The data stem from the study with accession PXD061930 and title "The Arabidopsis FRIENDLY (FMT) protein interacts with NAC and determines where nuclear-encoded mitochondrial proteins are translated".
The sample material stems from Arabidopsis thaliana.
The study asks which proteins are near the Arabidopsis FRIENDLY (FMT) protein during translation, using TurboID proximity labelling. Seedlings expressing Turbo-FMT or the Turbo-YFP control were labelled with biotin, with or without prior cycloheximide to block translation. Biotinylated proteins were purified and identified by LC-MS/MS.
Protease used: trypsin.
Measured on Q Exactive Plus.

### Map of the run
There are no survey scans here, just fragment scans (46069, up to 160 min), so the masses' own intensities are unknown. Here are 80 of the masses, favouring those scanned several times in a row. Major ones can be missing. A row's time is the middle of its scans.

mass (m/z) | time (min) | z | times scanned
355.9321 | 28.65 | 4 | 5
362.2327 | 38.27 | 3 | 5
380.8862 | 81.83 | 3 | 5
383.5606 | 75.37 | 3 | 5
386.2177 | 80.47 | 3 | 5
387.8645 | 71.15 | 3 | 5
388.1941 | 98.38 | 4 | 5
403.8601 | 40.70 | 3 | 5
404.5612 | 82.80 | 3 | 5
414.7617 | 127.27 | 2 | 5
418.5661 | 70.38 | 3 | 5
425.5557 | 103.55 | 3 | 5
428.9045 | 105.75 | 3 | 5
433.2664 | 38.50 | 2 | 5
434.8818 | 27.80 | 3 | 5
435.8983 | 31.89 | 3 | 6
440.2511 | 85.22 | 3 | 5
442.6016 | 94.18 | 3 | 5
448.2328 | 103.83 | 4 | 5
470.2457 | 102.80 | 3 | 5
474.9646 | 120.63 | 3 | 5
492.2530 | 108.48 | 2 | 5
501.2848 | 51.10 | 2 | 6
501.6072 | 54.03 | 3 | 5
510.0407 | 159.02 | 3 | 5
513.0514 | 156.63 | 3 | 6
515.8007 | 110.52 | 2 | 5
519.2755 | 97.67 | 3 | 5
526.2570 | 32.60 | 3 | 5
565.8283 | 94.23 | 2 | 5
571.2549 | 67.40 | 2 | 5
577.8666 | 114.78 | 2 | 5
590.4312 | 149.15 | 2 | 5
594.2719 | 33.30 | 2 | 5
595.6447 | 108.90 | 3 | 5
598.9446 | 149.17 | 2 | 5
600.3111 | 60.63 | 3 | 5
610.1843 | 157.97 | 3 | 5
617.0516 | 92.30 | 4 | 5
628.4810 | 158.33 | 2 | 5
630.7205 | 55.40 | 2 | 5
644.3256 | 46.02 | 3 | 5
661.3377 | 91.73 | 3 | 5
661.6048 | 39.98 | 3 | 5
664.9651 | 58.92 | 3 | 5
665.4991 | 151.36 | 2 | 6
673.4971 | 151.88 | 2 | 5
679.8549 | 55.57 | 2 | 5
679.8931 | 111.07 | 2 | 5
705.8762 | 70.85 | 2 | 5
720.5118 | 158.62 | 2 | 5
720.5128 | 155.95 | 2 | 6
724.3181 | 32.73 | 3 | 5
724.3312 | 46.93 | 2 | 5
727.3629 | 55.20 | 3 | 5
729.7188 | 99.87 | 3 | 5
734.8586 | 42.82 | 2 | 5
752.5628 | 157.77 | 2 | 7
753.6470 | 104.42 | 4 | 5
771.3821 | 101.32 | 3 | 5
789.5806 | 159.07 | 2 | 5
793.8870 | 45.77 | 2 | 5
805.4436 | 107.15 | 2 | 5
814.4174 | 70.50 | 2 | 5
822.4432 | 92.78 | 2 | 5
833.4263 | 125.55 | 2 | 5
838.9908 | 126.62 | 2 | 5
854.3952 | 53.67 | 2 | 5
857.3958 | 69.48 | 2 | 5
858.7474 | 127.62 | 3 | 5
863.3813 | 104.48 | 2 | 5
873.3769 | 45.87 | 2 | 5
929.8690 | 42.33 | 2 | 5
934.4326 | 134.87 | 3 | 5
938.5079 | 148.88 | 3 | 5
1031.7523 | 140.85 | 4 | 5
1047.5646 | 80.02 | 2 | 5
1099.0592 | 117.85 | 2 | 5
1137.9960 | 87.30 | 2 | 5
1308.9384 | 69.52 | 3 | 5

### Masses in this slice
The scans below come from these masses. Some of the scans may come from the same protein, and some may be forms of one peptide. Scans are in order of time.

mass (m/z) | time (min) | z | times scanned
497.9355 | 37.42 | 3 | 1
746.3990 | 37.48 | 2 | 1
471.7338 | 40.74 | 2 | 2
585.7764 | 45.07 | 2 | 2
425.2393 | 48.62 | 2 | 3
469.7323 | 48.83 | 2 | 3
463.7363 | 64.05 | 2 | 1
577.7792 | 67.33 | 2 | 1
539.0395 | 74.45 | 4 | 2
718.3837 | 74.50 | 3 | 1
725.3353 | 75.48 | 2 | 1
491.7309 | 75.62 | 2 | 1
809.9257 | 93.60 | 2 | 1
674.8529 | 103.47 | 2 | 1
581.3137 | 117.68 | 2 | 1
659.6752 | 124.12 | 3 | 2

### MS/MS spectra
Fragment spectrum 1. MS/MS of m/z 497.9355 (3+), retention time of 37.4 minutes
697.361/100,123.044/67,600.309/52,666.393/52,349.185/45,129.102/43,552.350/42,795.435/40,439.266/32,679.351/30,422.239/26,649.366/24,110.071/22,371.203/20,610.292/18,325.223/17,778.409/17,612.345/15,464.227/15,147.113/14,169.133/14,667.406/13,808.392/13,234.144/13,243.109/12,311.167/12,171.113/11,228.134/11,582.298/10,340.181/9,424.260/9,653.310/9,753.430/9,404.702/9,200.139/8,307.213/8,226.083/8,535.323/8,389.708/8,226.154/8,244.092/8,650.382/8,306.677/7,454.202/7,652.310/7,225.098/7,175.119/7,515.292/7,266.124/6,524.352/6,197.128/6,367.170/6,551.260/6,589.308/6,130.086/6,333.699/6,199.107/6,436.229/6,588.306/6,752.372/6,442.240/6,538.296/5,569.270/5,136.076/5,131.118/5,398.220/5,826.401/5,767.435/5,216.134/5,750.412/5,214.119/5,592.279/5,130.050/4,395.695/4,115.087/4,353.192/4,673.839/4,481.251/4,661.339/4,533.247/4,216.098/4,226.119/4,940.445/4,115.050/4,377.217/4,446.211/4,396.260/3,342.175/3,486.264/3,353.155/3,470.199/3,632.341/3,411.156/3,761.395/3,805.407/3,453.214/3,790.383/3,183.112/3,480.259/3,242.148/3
Fragment assignments:
* 147.113 = y1
* 234.144 = y2
* 371.203 = y3
* 442.240 = y4
* 600.309 = y6
* 697.361 = y7
* 349.185 = y7++
* 826.401 = y8
* 940.445 = y9
* 226.154 = b2
* 325.223 = b3
* 439.266 = b4
* 552.350 = b5
* 666.393 = b6
* 333.699 = b6++
* 795.435 = b7
* 398.220 = b7++
* 129.102 = y1-H2O
* 130.086 = y1-NH3
* 216.134 = y2-H2O
* 353.192 = y3-H2O
* 481.251 = y5-H2O
* 582.298 = y6-H2O
* 679.351 = y7-H2O
* 340.181 = y7-H2O++
* 808.392 = y8-H2O
* 404.702 = y8-H2O++
* 673.839 = y13-NH3++
* 307.213 = b3-H2O
* 422.239 = b4-NH3
* 535.323 = b5-NH3
* 649.366 = b6-NH3
* 778.409 = b7-NH3
* 389.708 = b7-NH3++
* 524.352 = a5
* 767.435 = a7
* 169.133 = int PV-CO
* 171.113 = int PT-CO
* 197.128 = int PV
* 199.107 = int PT
* 200.139 = int NL-CO
* 214.119 = int VN
* 216.098 = int NE-CO
* 225.098 = int HS
* 226.083 = int NE-H2O
* 228.134 = int NL
* 244.092 = int NE
* 266.124 = int GAH
* 342.175 = int NLN
* 353.155 = int GAHS
* 367.170 = int TGAH
* 464.227 = int PTGAH
* 538.296 = int PVNLN
* 551.260 = int PTGAHS
* 110.071 = imm. H
Leading candidate: KPVNLNEPTGAHSK - 99%
Source protein: Protein NBR1 homolog (NBR1, Q9SB64)

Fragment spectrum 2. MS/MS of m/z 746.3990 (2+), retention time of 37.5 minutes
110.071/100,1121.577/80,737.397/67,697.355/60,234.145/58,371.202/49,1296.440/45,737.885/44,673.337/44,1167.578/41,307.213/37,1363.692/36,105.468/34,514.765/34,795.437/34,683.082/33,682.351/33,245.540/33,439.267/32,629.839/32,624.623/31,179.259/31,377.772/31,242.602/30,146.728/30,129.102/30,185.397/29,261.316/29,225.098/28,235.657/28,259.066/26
Same neutral mass as scan 1, in a different charge state and at about the same time. Shared peaks include that scan's b4, b7, y2, y3 and y7.
Fragment assignments:
* 234.145 = y2
* 371.202 = y3
* 697.355 = y7
* 1167.578 = y11
* 1363.692 = y13
* 682.351 = y13++
* 439.267 = b4
* 795.437 = b7
* 1121.577 = b11
* 629.839 = b12++
* 673.337 = b13++
* 129.102 = y1-H2O
* 307.213 = b3-H2O
* 737.397 = precursor-H2O++
* 737.885 = precursor-NH3++
* 225.098 = int HS
* 110.071 = imm. H
Leading candidate: KPVNLNEPTGAHSK - 99%
Source protein: Protein NBR1 homolog (NBR1, Q9SB64)

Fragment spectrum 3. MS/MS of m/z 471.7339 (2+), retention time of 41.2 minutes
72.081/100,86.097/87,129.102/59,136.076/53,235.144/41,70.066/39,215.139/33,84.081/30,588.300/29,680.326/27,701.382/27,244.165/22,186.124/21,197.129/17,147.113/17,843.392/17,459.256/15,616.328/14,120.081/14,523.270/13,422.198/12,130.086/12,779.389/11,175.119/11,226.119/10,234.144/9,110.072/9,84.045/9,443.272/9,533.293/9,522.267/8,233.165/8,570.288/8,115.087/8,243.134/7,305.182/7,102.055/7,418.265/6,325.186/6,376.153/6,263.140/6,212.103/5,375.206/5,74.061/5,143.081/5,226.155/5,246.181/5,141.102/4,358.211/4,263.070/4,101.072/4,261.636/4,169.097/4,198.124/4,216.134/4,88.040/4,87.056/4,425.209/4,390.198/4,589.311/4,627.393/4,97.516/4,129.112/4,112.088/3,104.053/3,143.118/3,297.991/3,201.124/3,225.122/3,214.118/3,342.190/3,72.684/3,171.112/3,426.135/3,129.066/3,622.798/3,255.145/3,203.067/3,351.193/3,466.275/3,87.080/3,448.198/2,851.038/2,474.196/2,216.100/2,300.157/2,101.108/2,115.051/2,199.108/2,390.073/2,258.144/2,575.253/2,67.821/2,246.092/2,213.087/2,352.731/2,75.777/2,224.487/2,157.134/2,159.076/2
Fragment assignments:
* 147.113 = y1
* 234.144 = y2
* 305.182 = y3
* 418.265 = y4
* 533.293 = y5
* 680.326 = y6
* 843.392 = y7
* 422.198 = y7++
* 263.140 = b2
* 129.102 = y1-H2O
* 130.086 = y1-NH3
* 216.134 = y2-H2O
* 201.124 = y4-NH3++
* 258.144 = y5-H2O++
* 616.328 = y6-CH4SO
* 779.389 = y7-CH4SO
* 390.198 = y7-CH4SO++
* 235.144 = a2
* 300.157 = int DLA
* 376.153 = int M[Oxidation]DL
* 426.135 = int YM[Oxidation]D
* 72.081 = imm. V
* 84.081 = imm. K-NH3
* 86.097 = imm. L/I
* 88.040 = imm. D
* 101.108 = imm. K
* 104.053 = imm. M
* 136.076 = imm. Y
Leading candidate: VYM[Oxidation]DLASK - 99%
Source protein: Protein NBR1 homolog (NBR1, Q9SB64)
Another precursor seems to contribute: EIIETNPK (2+, m/z 472.26): b2 243.134, y2 244.165, y3 358.211, y4 459.256, y5 588.300, y6 701.382

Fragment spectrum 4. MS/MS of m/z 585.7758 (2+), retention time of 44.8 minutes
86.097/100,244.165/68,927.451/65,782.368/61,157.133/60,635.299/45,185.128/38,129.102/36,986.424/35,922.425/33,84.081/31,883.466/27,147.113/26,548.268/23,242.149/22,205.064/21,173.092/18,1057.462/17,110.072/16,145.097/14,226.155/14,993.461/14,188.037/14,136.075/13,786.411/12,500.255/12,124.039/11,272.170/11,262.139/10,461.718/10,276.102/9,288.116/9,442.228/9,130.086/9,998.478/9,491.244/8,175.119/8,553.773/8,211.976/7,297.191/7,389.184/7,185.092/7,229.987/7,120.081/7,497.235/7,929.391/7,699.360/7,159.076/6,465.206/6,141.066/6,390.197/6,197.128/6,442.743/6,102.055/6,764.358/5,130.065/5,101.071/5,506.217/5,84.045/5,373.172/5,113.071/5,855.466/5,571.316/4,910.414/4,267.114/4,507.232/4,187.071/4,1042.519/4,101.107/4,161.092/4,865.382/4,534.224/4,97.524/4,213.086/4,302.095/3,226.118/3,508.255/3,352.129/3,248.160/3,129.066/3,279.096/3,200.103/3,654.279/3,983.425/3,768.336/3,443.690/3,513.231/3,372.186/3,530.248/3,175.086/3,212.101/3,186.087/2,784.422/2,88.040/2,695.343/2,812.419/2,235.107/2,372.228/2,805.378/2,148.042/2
Fragment assignments:
* 147.113 = y1
* 262.139 = y2
* 390.197 = y3
* 491.244 = y4
* 548.268 = y5
* 635.299 = y6
* 782.368 = y7
* 465.206 = y8++
* 986.424 = y9
* 1057.462 = y10
* 185.128 = b2
* 242.149 = b3
* 389.184 = b4
* 129.102 = y1-H2O
* 130.086 = y1-NH3
* 372.186 = y3-H2O
* 373.172 = y3-NH3
* 764.358 = y7-H2O
* 922.425 = y9-CH4SO
* 993.461 = y10-CH4SO
* 157.133 = a2
* 553.773 = precursor-CH4SO++
* 129.066 = int AG
* 141.066 = int GT-H2O
* 159.076 = int GT
* 205.064 = int GM[Oxidation]
* 235.107 = int FS
* 276.102 = int AGM[Oxidation]
* 352.129 = int GM[Oxidation]F
* 84.045 = imm. Q-NH3
* 84.081 = imm. K-NH3
* 86.097 = imm. L/I
* 88.040 = imm. D
* 101.071 = imm. Q
* 101.107 = imm. K
* 120.081 = imm. F
Leading candidate: LAGM[Oxidation]FSGTQDK - 99%
Source protein: LIM domain-containing protein WLIM2a (WLIN2A, O04193)

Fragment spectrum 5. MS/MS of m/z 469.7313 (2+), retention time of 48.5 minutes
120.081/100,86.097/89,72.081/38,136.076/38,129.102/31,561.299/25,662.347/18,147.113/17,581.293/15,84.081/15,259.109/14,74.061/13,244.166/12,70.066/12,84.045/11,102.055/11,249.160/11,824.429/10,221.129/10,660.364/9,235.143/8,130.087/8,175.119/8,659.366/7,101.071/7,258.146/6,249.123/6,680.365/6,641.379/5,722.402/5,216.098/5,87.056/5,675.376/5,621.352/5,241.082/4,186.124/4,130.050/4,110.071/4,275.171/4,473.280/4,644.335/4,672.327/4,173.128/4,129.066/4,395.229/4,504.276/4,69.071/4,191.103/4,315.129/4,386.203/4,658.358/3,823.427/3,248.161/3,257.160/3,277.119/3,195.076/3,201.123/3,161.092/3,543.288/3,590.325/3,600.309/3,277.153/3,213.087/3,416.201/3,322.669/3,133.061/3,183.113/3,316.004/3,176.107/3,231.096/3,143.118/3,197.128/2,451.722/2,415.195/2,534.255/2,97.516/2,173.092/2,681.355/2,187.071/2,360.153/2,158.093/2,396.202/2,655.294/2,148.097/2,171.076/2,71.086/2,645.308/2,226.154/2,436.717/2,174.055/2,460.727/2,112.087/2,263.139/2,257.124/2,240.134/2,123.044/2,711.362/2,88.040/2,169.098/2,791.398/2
Fragment assignments:
* 147.113 = y1
* 275.171 = y2
* 504.276 = y4
* 561.299 = y5
* 662.347 = y6
* 130.050 = b1
* 277.119 = b2
* 129.102 = y1-H2O
* 130.087 = y1-NH3
* 257.160 = y2-H2O
* 258.146 = y2-NH3
* 386.203 = y3-NH3
* 543.288 = y5-H2O
* 644.335 = y6-H2O
* 322.669 = y6-H2O++
* 791.398 = y7-H2O
* 396.202 = y7-H2O++
* 259.109 = b2-H2O
* 360.153 = b3-H2O
* 102.055 = a1
* 249.123 = a2
* 460.727 = precursor-H2O++
* 415.195 = int GTQQ
* 74.061 = imm. T
* 84.045 = imm. Q-NH3
* 84.081 = imm. K-NH3
* 101.071 = imm. Q
* 120.081 = imm. F
Leading candidate: [Acetyl]-SFTGTQQK - 99%
Source protein: LIM domain-containing protein WLIM2a (WLIN2A, O04193) (or a close relative)

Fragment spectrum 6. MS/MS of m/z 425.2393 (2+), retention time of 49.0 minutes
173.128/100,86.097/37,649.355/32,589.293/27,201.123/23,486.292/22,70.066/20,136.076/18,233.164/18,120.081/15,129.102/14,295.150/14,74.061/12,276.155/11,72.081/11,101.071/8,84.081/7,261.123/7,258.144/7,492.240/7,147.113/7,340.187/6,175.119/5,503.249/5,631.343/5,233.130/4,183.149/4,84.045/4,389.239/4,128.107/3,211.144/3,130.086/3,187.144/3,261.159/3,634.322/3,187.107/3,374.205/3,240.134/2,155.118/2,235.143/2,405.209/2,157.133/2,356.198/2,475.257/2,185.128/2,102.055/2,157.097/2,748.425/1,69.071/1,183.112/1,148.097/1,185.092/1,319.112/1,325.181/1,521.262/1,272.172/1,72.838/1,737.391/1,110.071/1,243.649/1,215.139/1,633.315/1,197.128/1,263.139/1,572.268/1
Fragment assignments:
* 147.113 = y1
* 276.155 = y2
* 389.239 = y3
* 486.292 = y4
* 243.649 = y4++
* 649.355 = y5
* 325.181 = y5++
* 748.425 = y6
* 201.123 = b2
* 129.102 = y1-H2O
* 130.086 = y1-NH3
* 258.144 = y2-H2O
* 631.343 = y5-H2O
* 183.112 = b2-H2O
* 74.061 = a1
* 173.128 = a2
* 183.149 = int PI-CO
* 211.144 = int PI
* 233.130 = int YP-CO
* 235.143 = int VY-CO
* 261.123 = int YP
* 263.139 = int VY
* 340.187 = int PIE
* 374.205 = int YPI
* 503.249 = int YPIE
* 70.066 = imm. P
* 72.081 = imm. V
* 84.045 = imm. E-H2O
* 84.081 = imm. K-NH3
* 86.097 = imm. L/I
* 102.055 = imm. E
* 136.076 = imm. Y
Leading candidate: TVYPIEK - 98%
Source protein: LIM domain-containing protein WLIM2a (WLIN2A, O04193) (or a close relative)

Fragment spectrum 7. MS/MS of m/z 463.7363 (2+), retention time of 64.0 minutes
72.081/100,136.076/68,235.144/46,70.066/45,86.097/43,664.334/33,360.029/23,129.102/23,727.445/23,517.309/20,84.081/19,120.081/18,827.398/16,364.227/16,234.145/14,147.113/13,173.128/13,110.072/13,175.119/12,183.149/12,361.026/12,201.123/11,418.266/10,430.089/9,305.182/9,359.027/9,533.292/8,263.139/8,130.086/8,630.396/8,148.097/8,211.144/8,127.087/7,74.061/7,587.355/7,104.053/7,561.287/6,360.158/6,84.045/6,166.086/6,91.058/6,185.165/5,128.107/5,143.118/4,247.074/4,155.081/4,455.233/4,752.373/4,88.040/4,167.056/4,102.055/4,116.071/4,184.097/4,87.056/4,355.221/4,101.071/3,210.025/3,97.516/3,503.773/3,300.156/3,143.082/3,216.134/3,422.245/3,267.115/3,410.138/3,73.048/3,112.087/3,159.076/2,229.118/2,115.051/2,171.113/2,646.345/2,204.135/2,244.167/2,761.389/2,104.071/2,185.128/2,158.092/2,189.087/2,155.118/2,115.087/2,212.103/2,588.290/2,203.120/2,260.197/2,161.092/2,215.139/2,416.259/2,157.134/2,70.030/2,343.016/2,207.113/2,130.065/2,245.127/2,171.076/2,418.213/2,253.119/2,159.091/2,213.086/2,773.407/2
Compared with scan 3, the neutral mass is about 16.00 Da lighter. The peaks in common include scan 3's b2, y1, y2, y3, y4 and y5. Shifted by that mass: that scan's y6 to 664.334, y7 to 827.398.
Fragment assignments:
* 147.113 = y1
* 234.145 = y2
* 305.182 = y3
* 418.266 = y4
* 533.292 = y5
* 664.334 = y6
* 827.398 = y7
* 263.139 = b2
* 129.102 = y1-H2O
* 130.086 = y1-NH3
* 216.134 = y2-H2O
* 201.123 = y4-NH3++
* 245.127 = b2-H2O
* 235.144 = a2
* 157.134 = int LA-CO
* 159.076 = int AS
* 185.128 = int LA
* 229.118 = int DL
* 247.074 = int MD
* 300.156 = int DLA
* 360.158 = int MDL
* 410.138 = int YMD
* 72.081 = imm. V
* 84.081 = imm. K-NH3
* 86.097 = imm. L/I
* 88.040 = imm. D
* 104.053 = imm. M
* 136.076 = imm. Y
Leading candidate: VYMDLASK - 99%
Source protein: Protein NBR1 homolog (NBR1, Q9SB64)

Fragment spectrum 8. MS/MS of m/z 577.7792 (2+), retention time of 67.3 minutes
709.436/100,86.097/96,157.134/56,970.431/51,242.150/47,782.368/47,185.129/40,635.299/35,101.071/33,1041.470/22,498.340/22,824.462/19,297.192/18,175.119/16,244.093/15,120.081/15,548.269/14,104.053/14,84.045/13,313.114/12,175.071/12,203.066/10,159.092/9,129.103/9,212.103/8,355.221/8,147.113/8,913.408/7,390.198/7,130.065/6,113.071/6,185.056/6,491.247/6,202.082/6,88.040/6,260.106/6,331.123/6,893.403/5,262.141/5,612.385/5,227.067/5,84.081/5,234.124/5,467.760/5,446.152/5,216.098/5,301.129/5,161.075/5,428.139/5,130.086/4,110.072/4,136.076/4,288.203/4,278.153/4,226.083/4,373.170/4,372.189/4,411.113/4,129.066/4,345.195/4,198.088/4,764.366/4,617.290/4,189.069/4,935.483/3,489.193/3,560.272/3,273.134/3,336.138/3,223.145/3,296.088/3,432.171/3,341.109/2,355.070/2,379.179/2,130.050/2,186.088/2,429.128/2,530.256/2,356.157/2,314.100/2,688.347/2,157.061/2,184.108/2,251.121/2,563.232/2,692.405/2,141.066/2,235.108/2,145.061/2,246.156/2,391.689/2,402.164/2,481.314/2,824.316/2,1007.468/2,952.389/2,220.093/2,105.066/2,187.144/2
Against scan 4, the neutral mass is about 15.99 Da lighter. Recurring here: that scan's b3, y1, y2, y3, y4, y5, y6 and y7. Shifted by that mass: scan 4's y9 to 970.431, y10 to 1041.470.
Fragment assignments:
* 147.113 = y1
* 262.141 = y2
* 390.198 = y3
* 491.247 = y4
* 548.269 = y5
* 635.299 = y6
* 782.368 = y7
* 391.689 = y7++
* 913.408 = y8
* 970.431 = y9
* 1041.470 = y10
* 185.129 = b2
* 242.150 = b3
* 129.103 = y1-H2O
* 130.086 = y1-NH3
* 372.189 = y3-H2O
* 373.170 = y3-NH3
* 530.256 = y5-H2O
* 617.290 = y6-H2O
* 764.366 = y7-H2O
* 157.134 = a2
* 129.066 = int AG
* 145.061 = int SG
* 161.075 = int GM-CO
* 189.069 = int GM
* 216.098 = int QD-CO
* 235.108 = int FS
* 244.093 = int QD
* 260.106 = int AGM
* 336.138 = int GMF
* 402.164 = int GTQD
* 84.045 = imm. Q-NH3
* 84.081 = imm. K-NH3
* 86.097 = imm. L/I
* 88.040 = imm. D
* 101.071 = imm. Q
* 104.053 = imm. M
* 120.081 = imm. F
Leading candidate: LAGMFSGTQDK - 99%
Source protein: LIM domain-containing protein WLIM2a (WLIN2A, O04193)
Another precursor seems to contribute: DSQDPNPLIR (2+, m/z 577.80): y1 175.119, b2 203.066, y2 288.203, b3 331.123, b4 446.152, y4 498.340, y5 612.385, y6 709.436, y7 824.462

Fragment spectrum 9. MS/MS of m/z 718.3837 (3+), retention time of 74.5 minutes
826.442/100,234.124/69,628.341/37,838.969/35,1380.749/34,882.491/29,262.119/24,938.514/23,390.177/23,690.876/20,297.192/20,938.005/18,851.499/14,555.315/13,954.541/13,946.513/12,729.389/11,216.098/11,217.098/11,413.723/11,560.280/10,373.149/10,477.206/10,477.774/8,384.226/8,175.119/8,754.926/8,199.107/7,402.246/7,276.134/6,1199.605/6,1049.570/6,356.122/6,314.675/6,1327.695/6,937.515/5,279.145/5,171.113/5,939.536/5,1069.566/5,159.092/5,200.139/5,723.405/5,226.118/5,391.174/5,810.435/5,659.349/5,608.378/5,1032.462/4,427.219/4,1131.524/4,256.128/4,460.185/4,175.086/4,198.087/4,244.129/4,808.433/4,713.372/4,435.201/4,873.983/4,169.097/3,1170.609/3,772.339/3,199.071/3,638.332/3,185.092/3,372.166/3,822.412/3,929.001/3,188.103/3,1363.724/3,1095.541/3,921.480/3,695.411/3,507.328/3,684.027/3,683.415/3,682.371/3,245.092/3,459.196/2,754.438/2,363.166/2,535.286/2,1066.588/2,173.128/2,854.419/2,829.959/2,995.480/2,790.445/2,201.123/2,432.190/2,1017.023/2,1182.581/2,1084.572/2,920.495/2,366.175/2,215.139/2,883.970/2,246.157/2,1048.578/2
Fragment assignments:
* 175.119 = y1
* 402.246 = y3
* 628.341 = y5
* 314.675 = y5++
* 729.389 = y6
* 826.442 = y7
* 413.723 = y7++
* 954.541 = y8
* 477.774 = y8++
* 1069.566 = y9
* 535.286 = y9++
* 1170.609 = y10
* 1380.749 = y12
* 690.876 = y12++
* 754.926 = y13++
* 790.445 = y14++
* 838.969 = y15++
* 882.491 = y16++
* 946.513 = y17++
* 262.119 = b2
* 390.177 = b3
* 477.206 = b4
* 1084.572 = b10
* 1199.605 = b11
* 1327.695 = b12
* 808.433 = y7-H2O
* 937.515 = y8-NH3
* 1363.724 = y12-NH3
* 682.371 = y12-NH3++
* 829.959 = y15-H2O++
* 873.983 = y16-NH3++
* 938.005 = y17-NH3++
* 245.092 = b2-NH3
* 372.166 = b3-H2O
* 373.149 = b3-NH3
* 459.196 = b4-H2O
* 460.185 = b4-NH3
* 427.219 = b8-NH3++
* 1182.581 = b11-NH3
* 234.124 = a2
* 169.097 = int PA
* 171.113 = int PT-CO
* 185.092 = int SP
* 188.103 = int QS-CO
* 198.087 = int QS-H2O
* 199.107 = int PT
* 200.139 = int AK
* 215.139 = int LT
* 216.098 = int QS
* 244.129 = int DK
* 256.128 = int SPA
* 276.134 = int FQ
* 297.192 = int PAK
* 363.166 = int FQS
* 384.226 = int SPAK
* 507.328 = int PAKPL
* 555.315 = int PLTDK
* 608.378 = int PAKPLT
* 938.514 = y17-NH3++ 13C
Leading candidate: NFQSPAKPLTDKPTPELNR - 99%
Source protein: LIM domain-containing protein WLIM2a (WLIN2A, O04193)

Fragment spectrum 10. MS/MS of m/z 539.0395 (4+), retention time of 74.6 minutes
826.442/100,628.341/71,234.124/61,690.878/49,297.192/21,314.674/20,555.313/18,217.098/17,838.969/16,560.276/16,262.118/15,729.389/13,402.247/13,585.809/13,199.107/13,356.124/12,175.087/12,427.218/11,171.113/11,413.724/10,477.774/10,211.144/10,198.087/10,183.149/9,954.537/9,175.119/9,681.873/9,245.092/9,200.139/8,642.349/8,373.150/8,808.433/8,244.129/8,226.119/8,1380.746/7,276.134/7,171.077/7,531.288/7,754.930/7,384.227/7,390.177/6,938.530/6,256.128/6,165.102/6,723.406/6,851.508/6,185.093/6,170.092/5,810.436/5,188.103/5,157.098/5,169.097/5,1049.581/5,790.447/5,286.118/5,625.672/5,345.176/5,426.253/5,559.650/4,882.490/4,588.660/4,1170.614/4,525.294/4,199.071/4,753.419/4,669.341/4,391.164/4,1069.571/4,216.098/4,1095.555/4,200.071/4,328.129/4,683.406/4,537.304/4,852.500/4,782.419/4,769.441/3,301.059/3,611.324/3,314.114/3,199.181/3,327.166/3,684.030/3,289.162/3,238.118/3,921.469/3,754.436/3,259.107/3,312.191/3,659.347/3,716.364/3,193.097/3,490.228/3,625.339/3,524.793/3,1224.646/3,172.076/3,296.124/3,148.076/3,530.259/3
The same neutral mass as scan 9, at another charge and at about the same time. The peaks in common include scan 9's y9, y10, y12, y12++, y13++, y14++, y15++ and y16++.
Fragment assignments:
* 175.119 = y1
* 289.162 = y2
* 402.247 = y3
* 531.288 = y4
* 628.341 = y5
* 314.674 = y5++
* 729.389 = y6
* 826.442 = y7
* 413.724 = y7++
* 954.537 = y8
* 477.774 = y8++
* 1069.571 = y9
* 1170.614 = y10
* 585.809 = y10++
* 642.349 = y11++
* 1380.746 = y12
* 690.878 = y12++
* 754.930 = y13++
* 790.447 = y14++
* 838.969 = y15++
* 559.650 = y15+++
* 882.490 = y16++
* 588.660 = y16+++
* 262.118 = b2
* 390.177 = b3
* 808.433 = y7-H2O
* 681.873 = y12-H2O++
* 245.092 = b2-NH3
* 373.150 = b3-NH3
* 427.218 = b8-NH3++
* 234.124 = a2
* 157.098 = int SP-CO
* 169.097 = int PA
* 171.113 = int PT-CO
* 183.149 = int PL-CO
* 185.093 = int SP
* 188.103 = int QS-CO
* 198.087 = int QS-H2O
* 199.107 = int PT
* 200.139 = int AK
* 211.144 = int PL
* 216.098 = int QS
* 238.118 = int SPA-H2O
* 244.129 = int DK
* 256.128 = int SPA
* 276.134 = int FQ
* 297.192 = int PAK
* 312.191 = int PLT
* 327.166 = int TDK-H2O
* 345.176 = int TDK
* 384.227 = int SPAK
* 555.313 = int PLTDK
Leading candidate: NFQSPAKPLTDKPTPELNR - 99%
Source protein: LIM domain-containing protein WLIM2a (WLIN2A, O04193)

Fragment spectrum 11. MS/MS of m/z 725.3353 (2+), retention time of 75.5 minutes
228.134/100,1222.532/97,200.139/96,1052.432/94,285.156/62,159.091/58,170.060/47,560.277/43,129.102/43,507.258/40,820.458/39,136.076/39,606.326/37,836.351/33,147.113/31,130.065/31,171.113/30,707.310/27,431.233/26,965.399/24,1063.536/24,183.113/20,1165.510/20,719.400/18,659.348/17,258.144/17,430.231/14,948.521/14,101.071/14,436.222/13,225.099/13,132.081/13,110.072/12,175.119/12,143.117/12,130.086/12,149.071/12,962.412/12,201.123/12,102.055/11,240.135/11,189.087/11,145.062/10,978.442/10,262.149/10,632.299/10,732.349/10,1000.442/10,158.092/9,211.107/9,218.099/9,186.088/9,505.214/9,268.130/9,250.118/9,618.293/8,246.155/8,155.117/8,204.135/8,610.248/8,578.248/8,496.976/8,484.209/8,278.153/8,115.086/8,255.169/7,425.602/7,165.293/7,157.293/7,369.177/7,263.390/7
Fragment assignments:
* 175.119 = y1
* 262.149 = y2
* 707.310 = y6
* 836.351 = y7
* 965.399 = y8
* 1052.432 = y9
* 1165.510 = y10
* 1222.532 = y11
* 228.134 = b2
* 285.156 = b3
* 158.092 = y1-NH3
* 211.107 = b2-NH3
* 268.130 = b3-NH3
* 200.139 = a2
* 102.055 = imm. E
Leading candidate: NLGLSEENMEASR - 99%
Source protein: 3-ketoacyl-CoA synthase 10 (FDH, Q570B4)
Another precursor seems to contribute: LGSEDQTIVAGTMK (2+, m/z 725.37): y1 147.113, b2 171.113, b3 258.144, y2 278.153, y4 436.222, y5 507.258, y6 606.326, y8 820.458, y9 948.521, y10 1063.536

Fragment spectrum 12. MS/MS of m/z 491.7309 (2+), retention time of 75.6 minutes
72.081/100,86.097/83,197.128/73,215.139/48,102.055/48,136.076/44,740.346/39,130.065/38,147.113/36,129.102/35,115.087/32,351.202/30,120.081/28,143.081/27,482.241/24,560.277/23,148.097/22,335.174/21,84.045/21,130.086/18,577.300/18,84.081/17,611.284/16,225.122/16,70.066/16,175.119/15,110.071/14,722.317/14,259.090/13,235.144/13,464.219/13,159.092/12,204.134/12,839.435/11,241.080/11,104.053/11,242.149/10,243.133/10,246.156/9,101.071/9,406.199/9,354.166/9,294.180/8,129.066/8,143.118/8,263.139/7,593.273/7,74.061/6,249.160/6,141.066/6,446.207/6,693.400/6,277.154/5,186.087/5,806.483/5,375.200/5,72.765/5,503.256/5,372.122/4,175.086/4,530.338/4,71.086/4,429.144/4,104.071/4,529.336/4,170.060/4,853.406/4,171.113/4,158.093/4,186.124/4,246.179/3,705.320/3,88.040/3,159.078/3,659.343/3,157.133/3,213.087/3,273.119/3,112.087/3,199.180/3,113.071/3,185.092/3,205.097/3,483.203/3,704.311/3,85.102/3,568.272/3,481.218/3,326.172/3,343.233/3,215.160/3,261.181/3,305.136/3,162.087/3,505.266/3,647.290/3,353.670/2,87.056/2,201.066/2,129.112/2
Fragment assignments:
* 147.113 = y1
* 294.180 = y2
* 351.202 = y3
* 482.241 = y4
* 611.284 = y5
* 853.406 = y7
* 243.133 = b2
* 129.102 = y1-H2O
* 130.086 = y1-NH3
* 277.154 = y2-NH3
* 593.273 = y5-H2O
* 722.317 = y6-H2O
* 225.122 = b2-H2O
* 354.166 = b3-H2O
* 483.203 = b4-H2O
* 102.055 = a1
* 215.139 = a2
* 84.045 = imm. E-H2O
* 84.081 = imm. K-NH3
* 86.097 = imm. L/I
* 104.053 = imm. M
* 120.081 = imm. F
Leading candidate: ELEEMGFK - 99%
Source protein: Protein NBR1 homolog (NBR1, Q9SB64)
Another precursor seems to contribute: NAHSATTWSGQYVGGAEAR (4+, m/z 491.48): y1 175.119, b2 186.087, y2 246.156, y3 375.200, y5 503.256, y6 560.277, y7 659.343

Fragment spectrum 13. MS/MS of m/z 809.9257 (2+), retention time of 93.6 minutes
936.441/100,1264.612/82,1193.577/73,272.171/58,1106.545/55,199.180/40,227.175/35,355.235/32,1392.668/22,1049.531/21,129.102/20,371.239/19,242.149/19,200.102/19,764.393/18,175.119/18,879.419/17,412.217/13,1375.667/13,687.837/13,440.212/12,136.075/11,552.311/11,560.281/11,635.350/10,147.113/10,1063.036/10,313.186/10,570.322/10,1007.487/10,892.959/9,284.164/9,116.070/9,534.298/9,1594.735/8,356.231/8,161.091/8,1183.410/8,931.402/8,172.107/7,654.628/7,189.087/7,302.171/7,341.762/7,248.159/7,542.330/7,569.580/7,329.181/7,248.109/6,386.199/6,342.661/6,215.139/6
Fragment assignments:
* 175.119 = y1
* 272.171 = y2
* 371.239 = y3
* 534.298 = y4
* 635.350 = y5
* 764.393 = y6
* 879.419 = y7
* 440.212 = y7++
* 936.441 = y8
* 1049.531 = y9
* 1106.545 = y10
* 1193.577 = y11
* 1264.612 = y12
* 1392.668 = y13
* 227.175 = b2
* 355.235 = b3
* 570.322 = b6
* 687.837 = y13-H2O++
* 552.311 = b6-H2O
* 199.180 = a2
* 542.330 = a6
* 172.107 = int QA-CO
* 200.102 = int QA
* 242.149 = int LQ
* 313.186 = int LQA
* 329.181 = int ASGI
* 136.075 = imm. Y
Leading candidate: ILQASGIGDETYVPR - 99%
Source protein: 3-ketoacyl-CoA synthase 10 (FDH, Q570B4)

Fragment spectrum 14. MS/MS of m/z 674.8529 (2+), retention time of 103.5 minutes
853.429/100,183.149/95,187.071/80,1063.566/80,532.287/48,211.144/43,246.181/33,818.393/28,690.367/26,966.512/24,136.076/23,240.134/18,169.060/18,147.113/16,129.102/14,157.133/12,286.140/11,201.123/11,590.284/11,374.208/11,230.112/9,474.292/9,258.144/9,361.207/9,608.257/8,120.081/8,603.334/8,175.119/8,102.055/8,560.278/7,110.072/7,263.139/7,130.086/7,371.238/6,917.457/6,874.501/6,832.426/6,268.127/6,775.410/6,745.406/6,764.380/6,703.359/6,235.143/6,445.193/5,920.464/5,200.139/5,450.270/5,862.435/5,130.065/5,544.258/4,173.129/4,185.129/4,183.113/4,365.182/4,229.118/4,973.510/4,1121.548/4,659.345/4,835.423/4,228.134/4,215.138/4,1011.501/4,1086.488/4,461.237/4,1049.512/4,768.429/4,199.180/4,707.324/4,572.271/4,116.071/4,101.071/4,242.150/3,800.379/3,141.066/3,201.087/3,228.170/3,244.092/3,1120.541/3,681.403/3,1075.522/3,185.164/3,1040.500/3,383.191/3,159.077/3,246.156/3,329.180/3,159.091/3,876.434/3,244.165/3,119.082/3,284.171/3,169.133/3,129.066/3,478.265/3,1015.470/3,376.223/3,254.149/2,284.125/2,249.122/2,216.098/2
Fragment assignments:
* 147.113 = y1
* 246.181 = y2
* 361.207 = y3
* 474.292 = y4
* 603.334 = y5
* 690.367 = y6
* 853.429 = y7
* 966.512 = y8
* 1063.566 = y9
* 532.287 = y9++
* 187.071 = b2
* 286.140 = b3
* 383.191 = b4
* 659.345 = b6
* 129.102 = y1-H2O
* 130.086 = y1-NH3
* 228.170 = y2-H2O
* 835.423 = y7-H2O
* 169.060 = b2-H2O
* 268.127 = b3-H2O
* 365.182 = b4-H2O
* 478.265 = b5-H2O
* 102.055 = a1
* 159.077 = a2
* 258.144 = a3
* 183.149 = int PI-CO
* 201.123 = int LD-CO
* 211.144 = int PI
* 229.118 = int LD
* 254.149 = int GVP
* 374.208 = int PIY
* 445.193 = int SELD
* 461.237 = int PIYS
* 590.284 = int PIYSE
* 136.076 = imm. Y
Leading candidate: EGVPIYSELDVK - 99%
Source protein: Protein NBR1 homolog (NBR1, Q9SB64)

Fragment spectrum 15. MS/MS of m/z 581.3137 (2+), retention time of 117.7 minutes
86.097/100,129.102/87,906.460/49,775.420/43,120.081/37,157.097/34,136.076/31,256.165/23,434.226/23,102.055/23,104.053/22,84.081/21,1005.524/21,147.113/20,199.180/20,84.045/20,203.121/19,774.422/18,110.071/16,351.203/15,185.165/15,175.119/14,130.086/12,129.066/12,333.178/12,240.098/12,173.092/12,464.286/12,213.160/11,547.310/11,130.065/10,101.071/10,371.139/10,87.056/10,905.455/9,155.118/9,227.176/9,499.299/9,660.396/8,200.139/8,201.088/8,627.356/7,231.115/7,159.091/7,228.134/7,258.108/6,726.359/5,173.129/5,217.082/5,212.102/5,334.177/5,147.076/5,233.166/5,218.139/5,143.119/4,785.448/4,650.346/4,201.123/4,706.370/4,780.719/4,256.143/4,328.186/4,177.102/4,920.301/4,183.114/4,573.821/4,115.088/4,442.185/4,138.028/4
Fragment assignments:
* 147.113 = y1
* 333.178 = y3
* 434.226 = y4
* 547.310 = y5
* 660.396 = y6
* 775.420 = y7
* 906.460 = y8
* 1005.524 = y9
* 157.097 = b2
* 256.165 = b3
* 130.086 = y1-NH3
* 129.102 = a2
* 199.180 = int LL-CO
* 203.121 = int VM-CO
* 227.176 = int LL
* 231.115 = int VM
* 84.045 = imm. E-H2O
* 84.081 = imm. K-NH3
* 86.097 = imm. L/I
* 102.055 = imm. E
* 104.053 = imm. M
Leading candidate: GVVMDLLTGEK - 99%
Source protein: Protein NBR1 homolog (NBR1, Q9SB64)
Another precursor seems to contribute: EQMFYIGFK (2+, m/z 581.78): b2 258.108, y3 351.203, y4 464.286, y5 627.356, y6 774.422, y7 905.455

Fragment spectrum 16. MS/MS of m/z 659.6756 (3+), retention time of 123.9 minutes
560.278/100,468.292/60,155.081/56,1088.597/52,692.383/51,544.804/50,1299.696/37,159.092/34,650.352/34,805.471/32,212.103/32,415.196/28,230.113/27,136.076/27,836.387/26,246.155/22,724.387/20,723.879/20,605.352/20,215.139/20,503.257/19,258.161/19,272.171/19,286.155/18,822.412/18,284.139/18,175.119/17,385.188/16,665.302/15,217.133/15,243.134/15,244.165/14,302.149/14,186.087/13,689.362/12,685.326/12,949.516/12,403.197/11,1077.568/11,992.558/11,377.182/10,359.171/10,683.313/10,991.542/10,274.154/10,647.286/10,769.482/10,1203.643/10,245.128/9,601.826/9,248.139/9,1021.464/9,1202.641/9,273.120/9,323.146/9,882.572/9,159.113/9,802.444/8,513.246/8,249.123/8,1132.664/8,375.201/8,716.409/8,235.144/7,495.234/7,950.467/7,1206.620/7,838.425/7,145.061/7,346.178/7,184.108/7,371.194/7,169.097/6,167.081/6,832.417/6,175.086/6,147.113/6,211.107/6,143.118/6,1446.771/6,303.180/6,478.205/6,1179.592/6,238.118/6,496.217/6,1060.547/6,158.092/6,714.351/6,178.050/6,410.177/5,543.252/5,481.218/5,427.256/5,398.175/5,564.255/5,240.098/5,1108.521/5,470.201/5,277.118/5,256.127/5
Fragment assignments:
* 175.119 = y1
* 272.171 = y2
* 468.292 = y4
* 605.352 = y5
* 303.180 = y5++
* 692.383 = y6
* 805.471 = y7
* 991.542 = y8
* 1088.597 = y9
* 544.804 = y9++
* 1202.641 = y10
* 601.826 = y10++
* 1299.696 = y11
* 650.352 = y11++
* 1446.771 = y12
* 723.879 = y12++
* 155.081 = b2
* 302.149 = b3
* 403.197 = b4
* 158.092 = y1-NH3
* 284.139 = b3-H2O
* 385.188 = b4-H2O
* 513.246 = b5-H2O
* 274.154 = a3
* 375.201 = a4
* 184.108 = int PN-CO
* 212.103 = int PN
* 217.133 = int PF-CO
* 230.113 = int TQ
* 245.128 = int PF
* 249.123 = int FT
* 346.178 = int PFT
* 359.171 = int FPN
* 377.182 = int FTQ
* 495.234 = int PNPW
* 159.092 = imm. W
* 724.387 = y12++ 13C
* 1203.643 = y10 13C
Leading candidate: GPFTQFPNPWLSHPVPR - 99%
Source protein: Protein NBR1 homolog (NBR1, Q9SB64)

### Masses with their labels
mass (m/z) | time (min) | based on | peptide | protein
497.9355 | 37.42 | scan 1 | KPVNLNEPTGAHSK | NBR1
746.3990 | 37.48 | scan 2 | KPVNLNEPTGAHSK | NBR1
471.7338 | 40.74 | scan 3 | VYM[Oxidation]DLASK | NBR1
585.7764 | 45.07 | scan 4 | LAGM[Oxidation]FSGTQDK | WLIN2A
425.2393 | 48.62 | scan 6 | TVYPIEK | WLIN2A (or a close relative)
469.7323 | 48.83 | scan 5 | [Acetyl]-SFTGTQQK | WLIN2A (or a close relative)
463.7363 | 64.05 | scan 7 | VYMDLASK | NBR1
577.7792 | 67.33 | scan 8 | LAGMFSGTQDK | WLIN2A
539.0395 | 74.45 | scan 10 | NFQSPAKPLTDKPTPELNR | WLIN2A
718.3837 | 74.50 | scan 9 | NFQSPAKPLTDKPTPELNR | WLIN2A
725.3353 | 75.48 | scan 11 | NLGLSEENMEASR | FDH
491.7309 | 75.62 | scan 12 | ELEEMGFK | NBR1
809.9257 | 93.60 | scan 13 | ILQASGIGDETYVPR | FDH
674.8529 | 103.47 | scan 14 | EGVPIYSELDVK | NBR1
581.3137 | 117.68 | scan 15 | GVVMDLLTGEK | NBR1
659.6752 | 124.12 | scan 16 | GPFTQFPNPWLSHPVPR | NBR1

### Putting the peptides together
- Scans 1, 2, 3, 7, 12, 14, 15 and 16: 6 peptides of Protein NBR1 homolog (NBR1, Q9SB64). These scans cover residues 140-147, 212-225, 345-361, 439-450, 625-632 and 692-702 of its 704 residues.
- Scans 4, 5, 6, 8, 9 and 10: 4 peptides of LIM domain-containing protein WLIM2a (WLIN2A, O04193). These scans cover residues 2-9, 75-93, 98-108 and 115-121 of its 200 residues. 2 of the peptides could also come from a close relative.
- Scans 11 and 13: 2 peptides of 3-ketoacyl-CoA synthase 10 (FDH, Q570B4). These scans cover residues 163-177 and 463-475 of its 550 residues.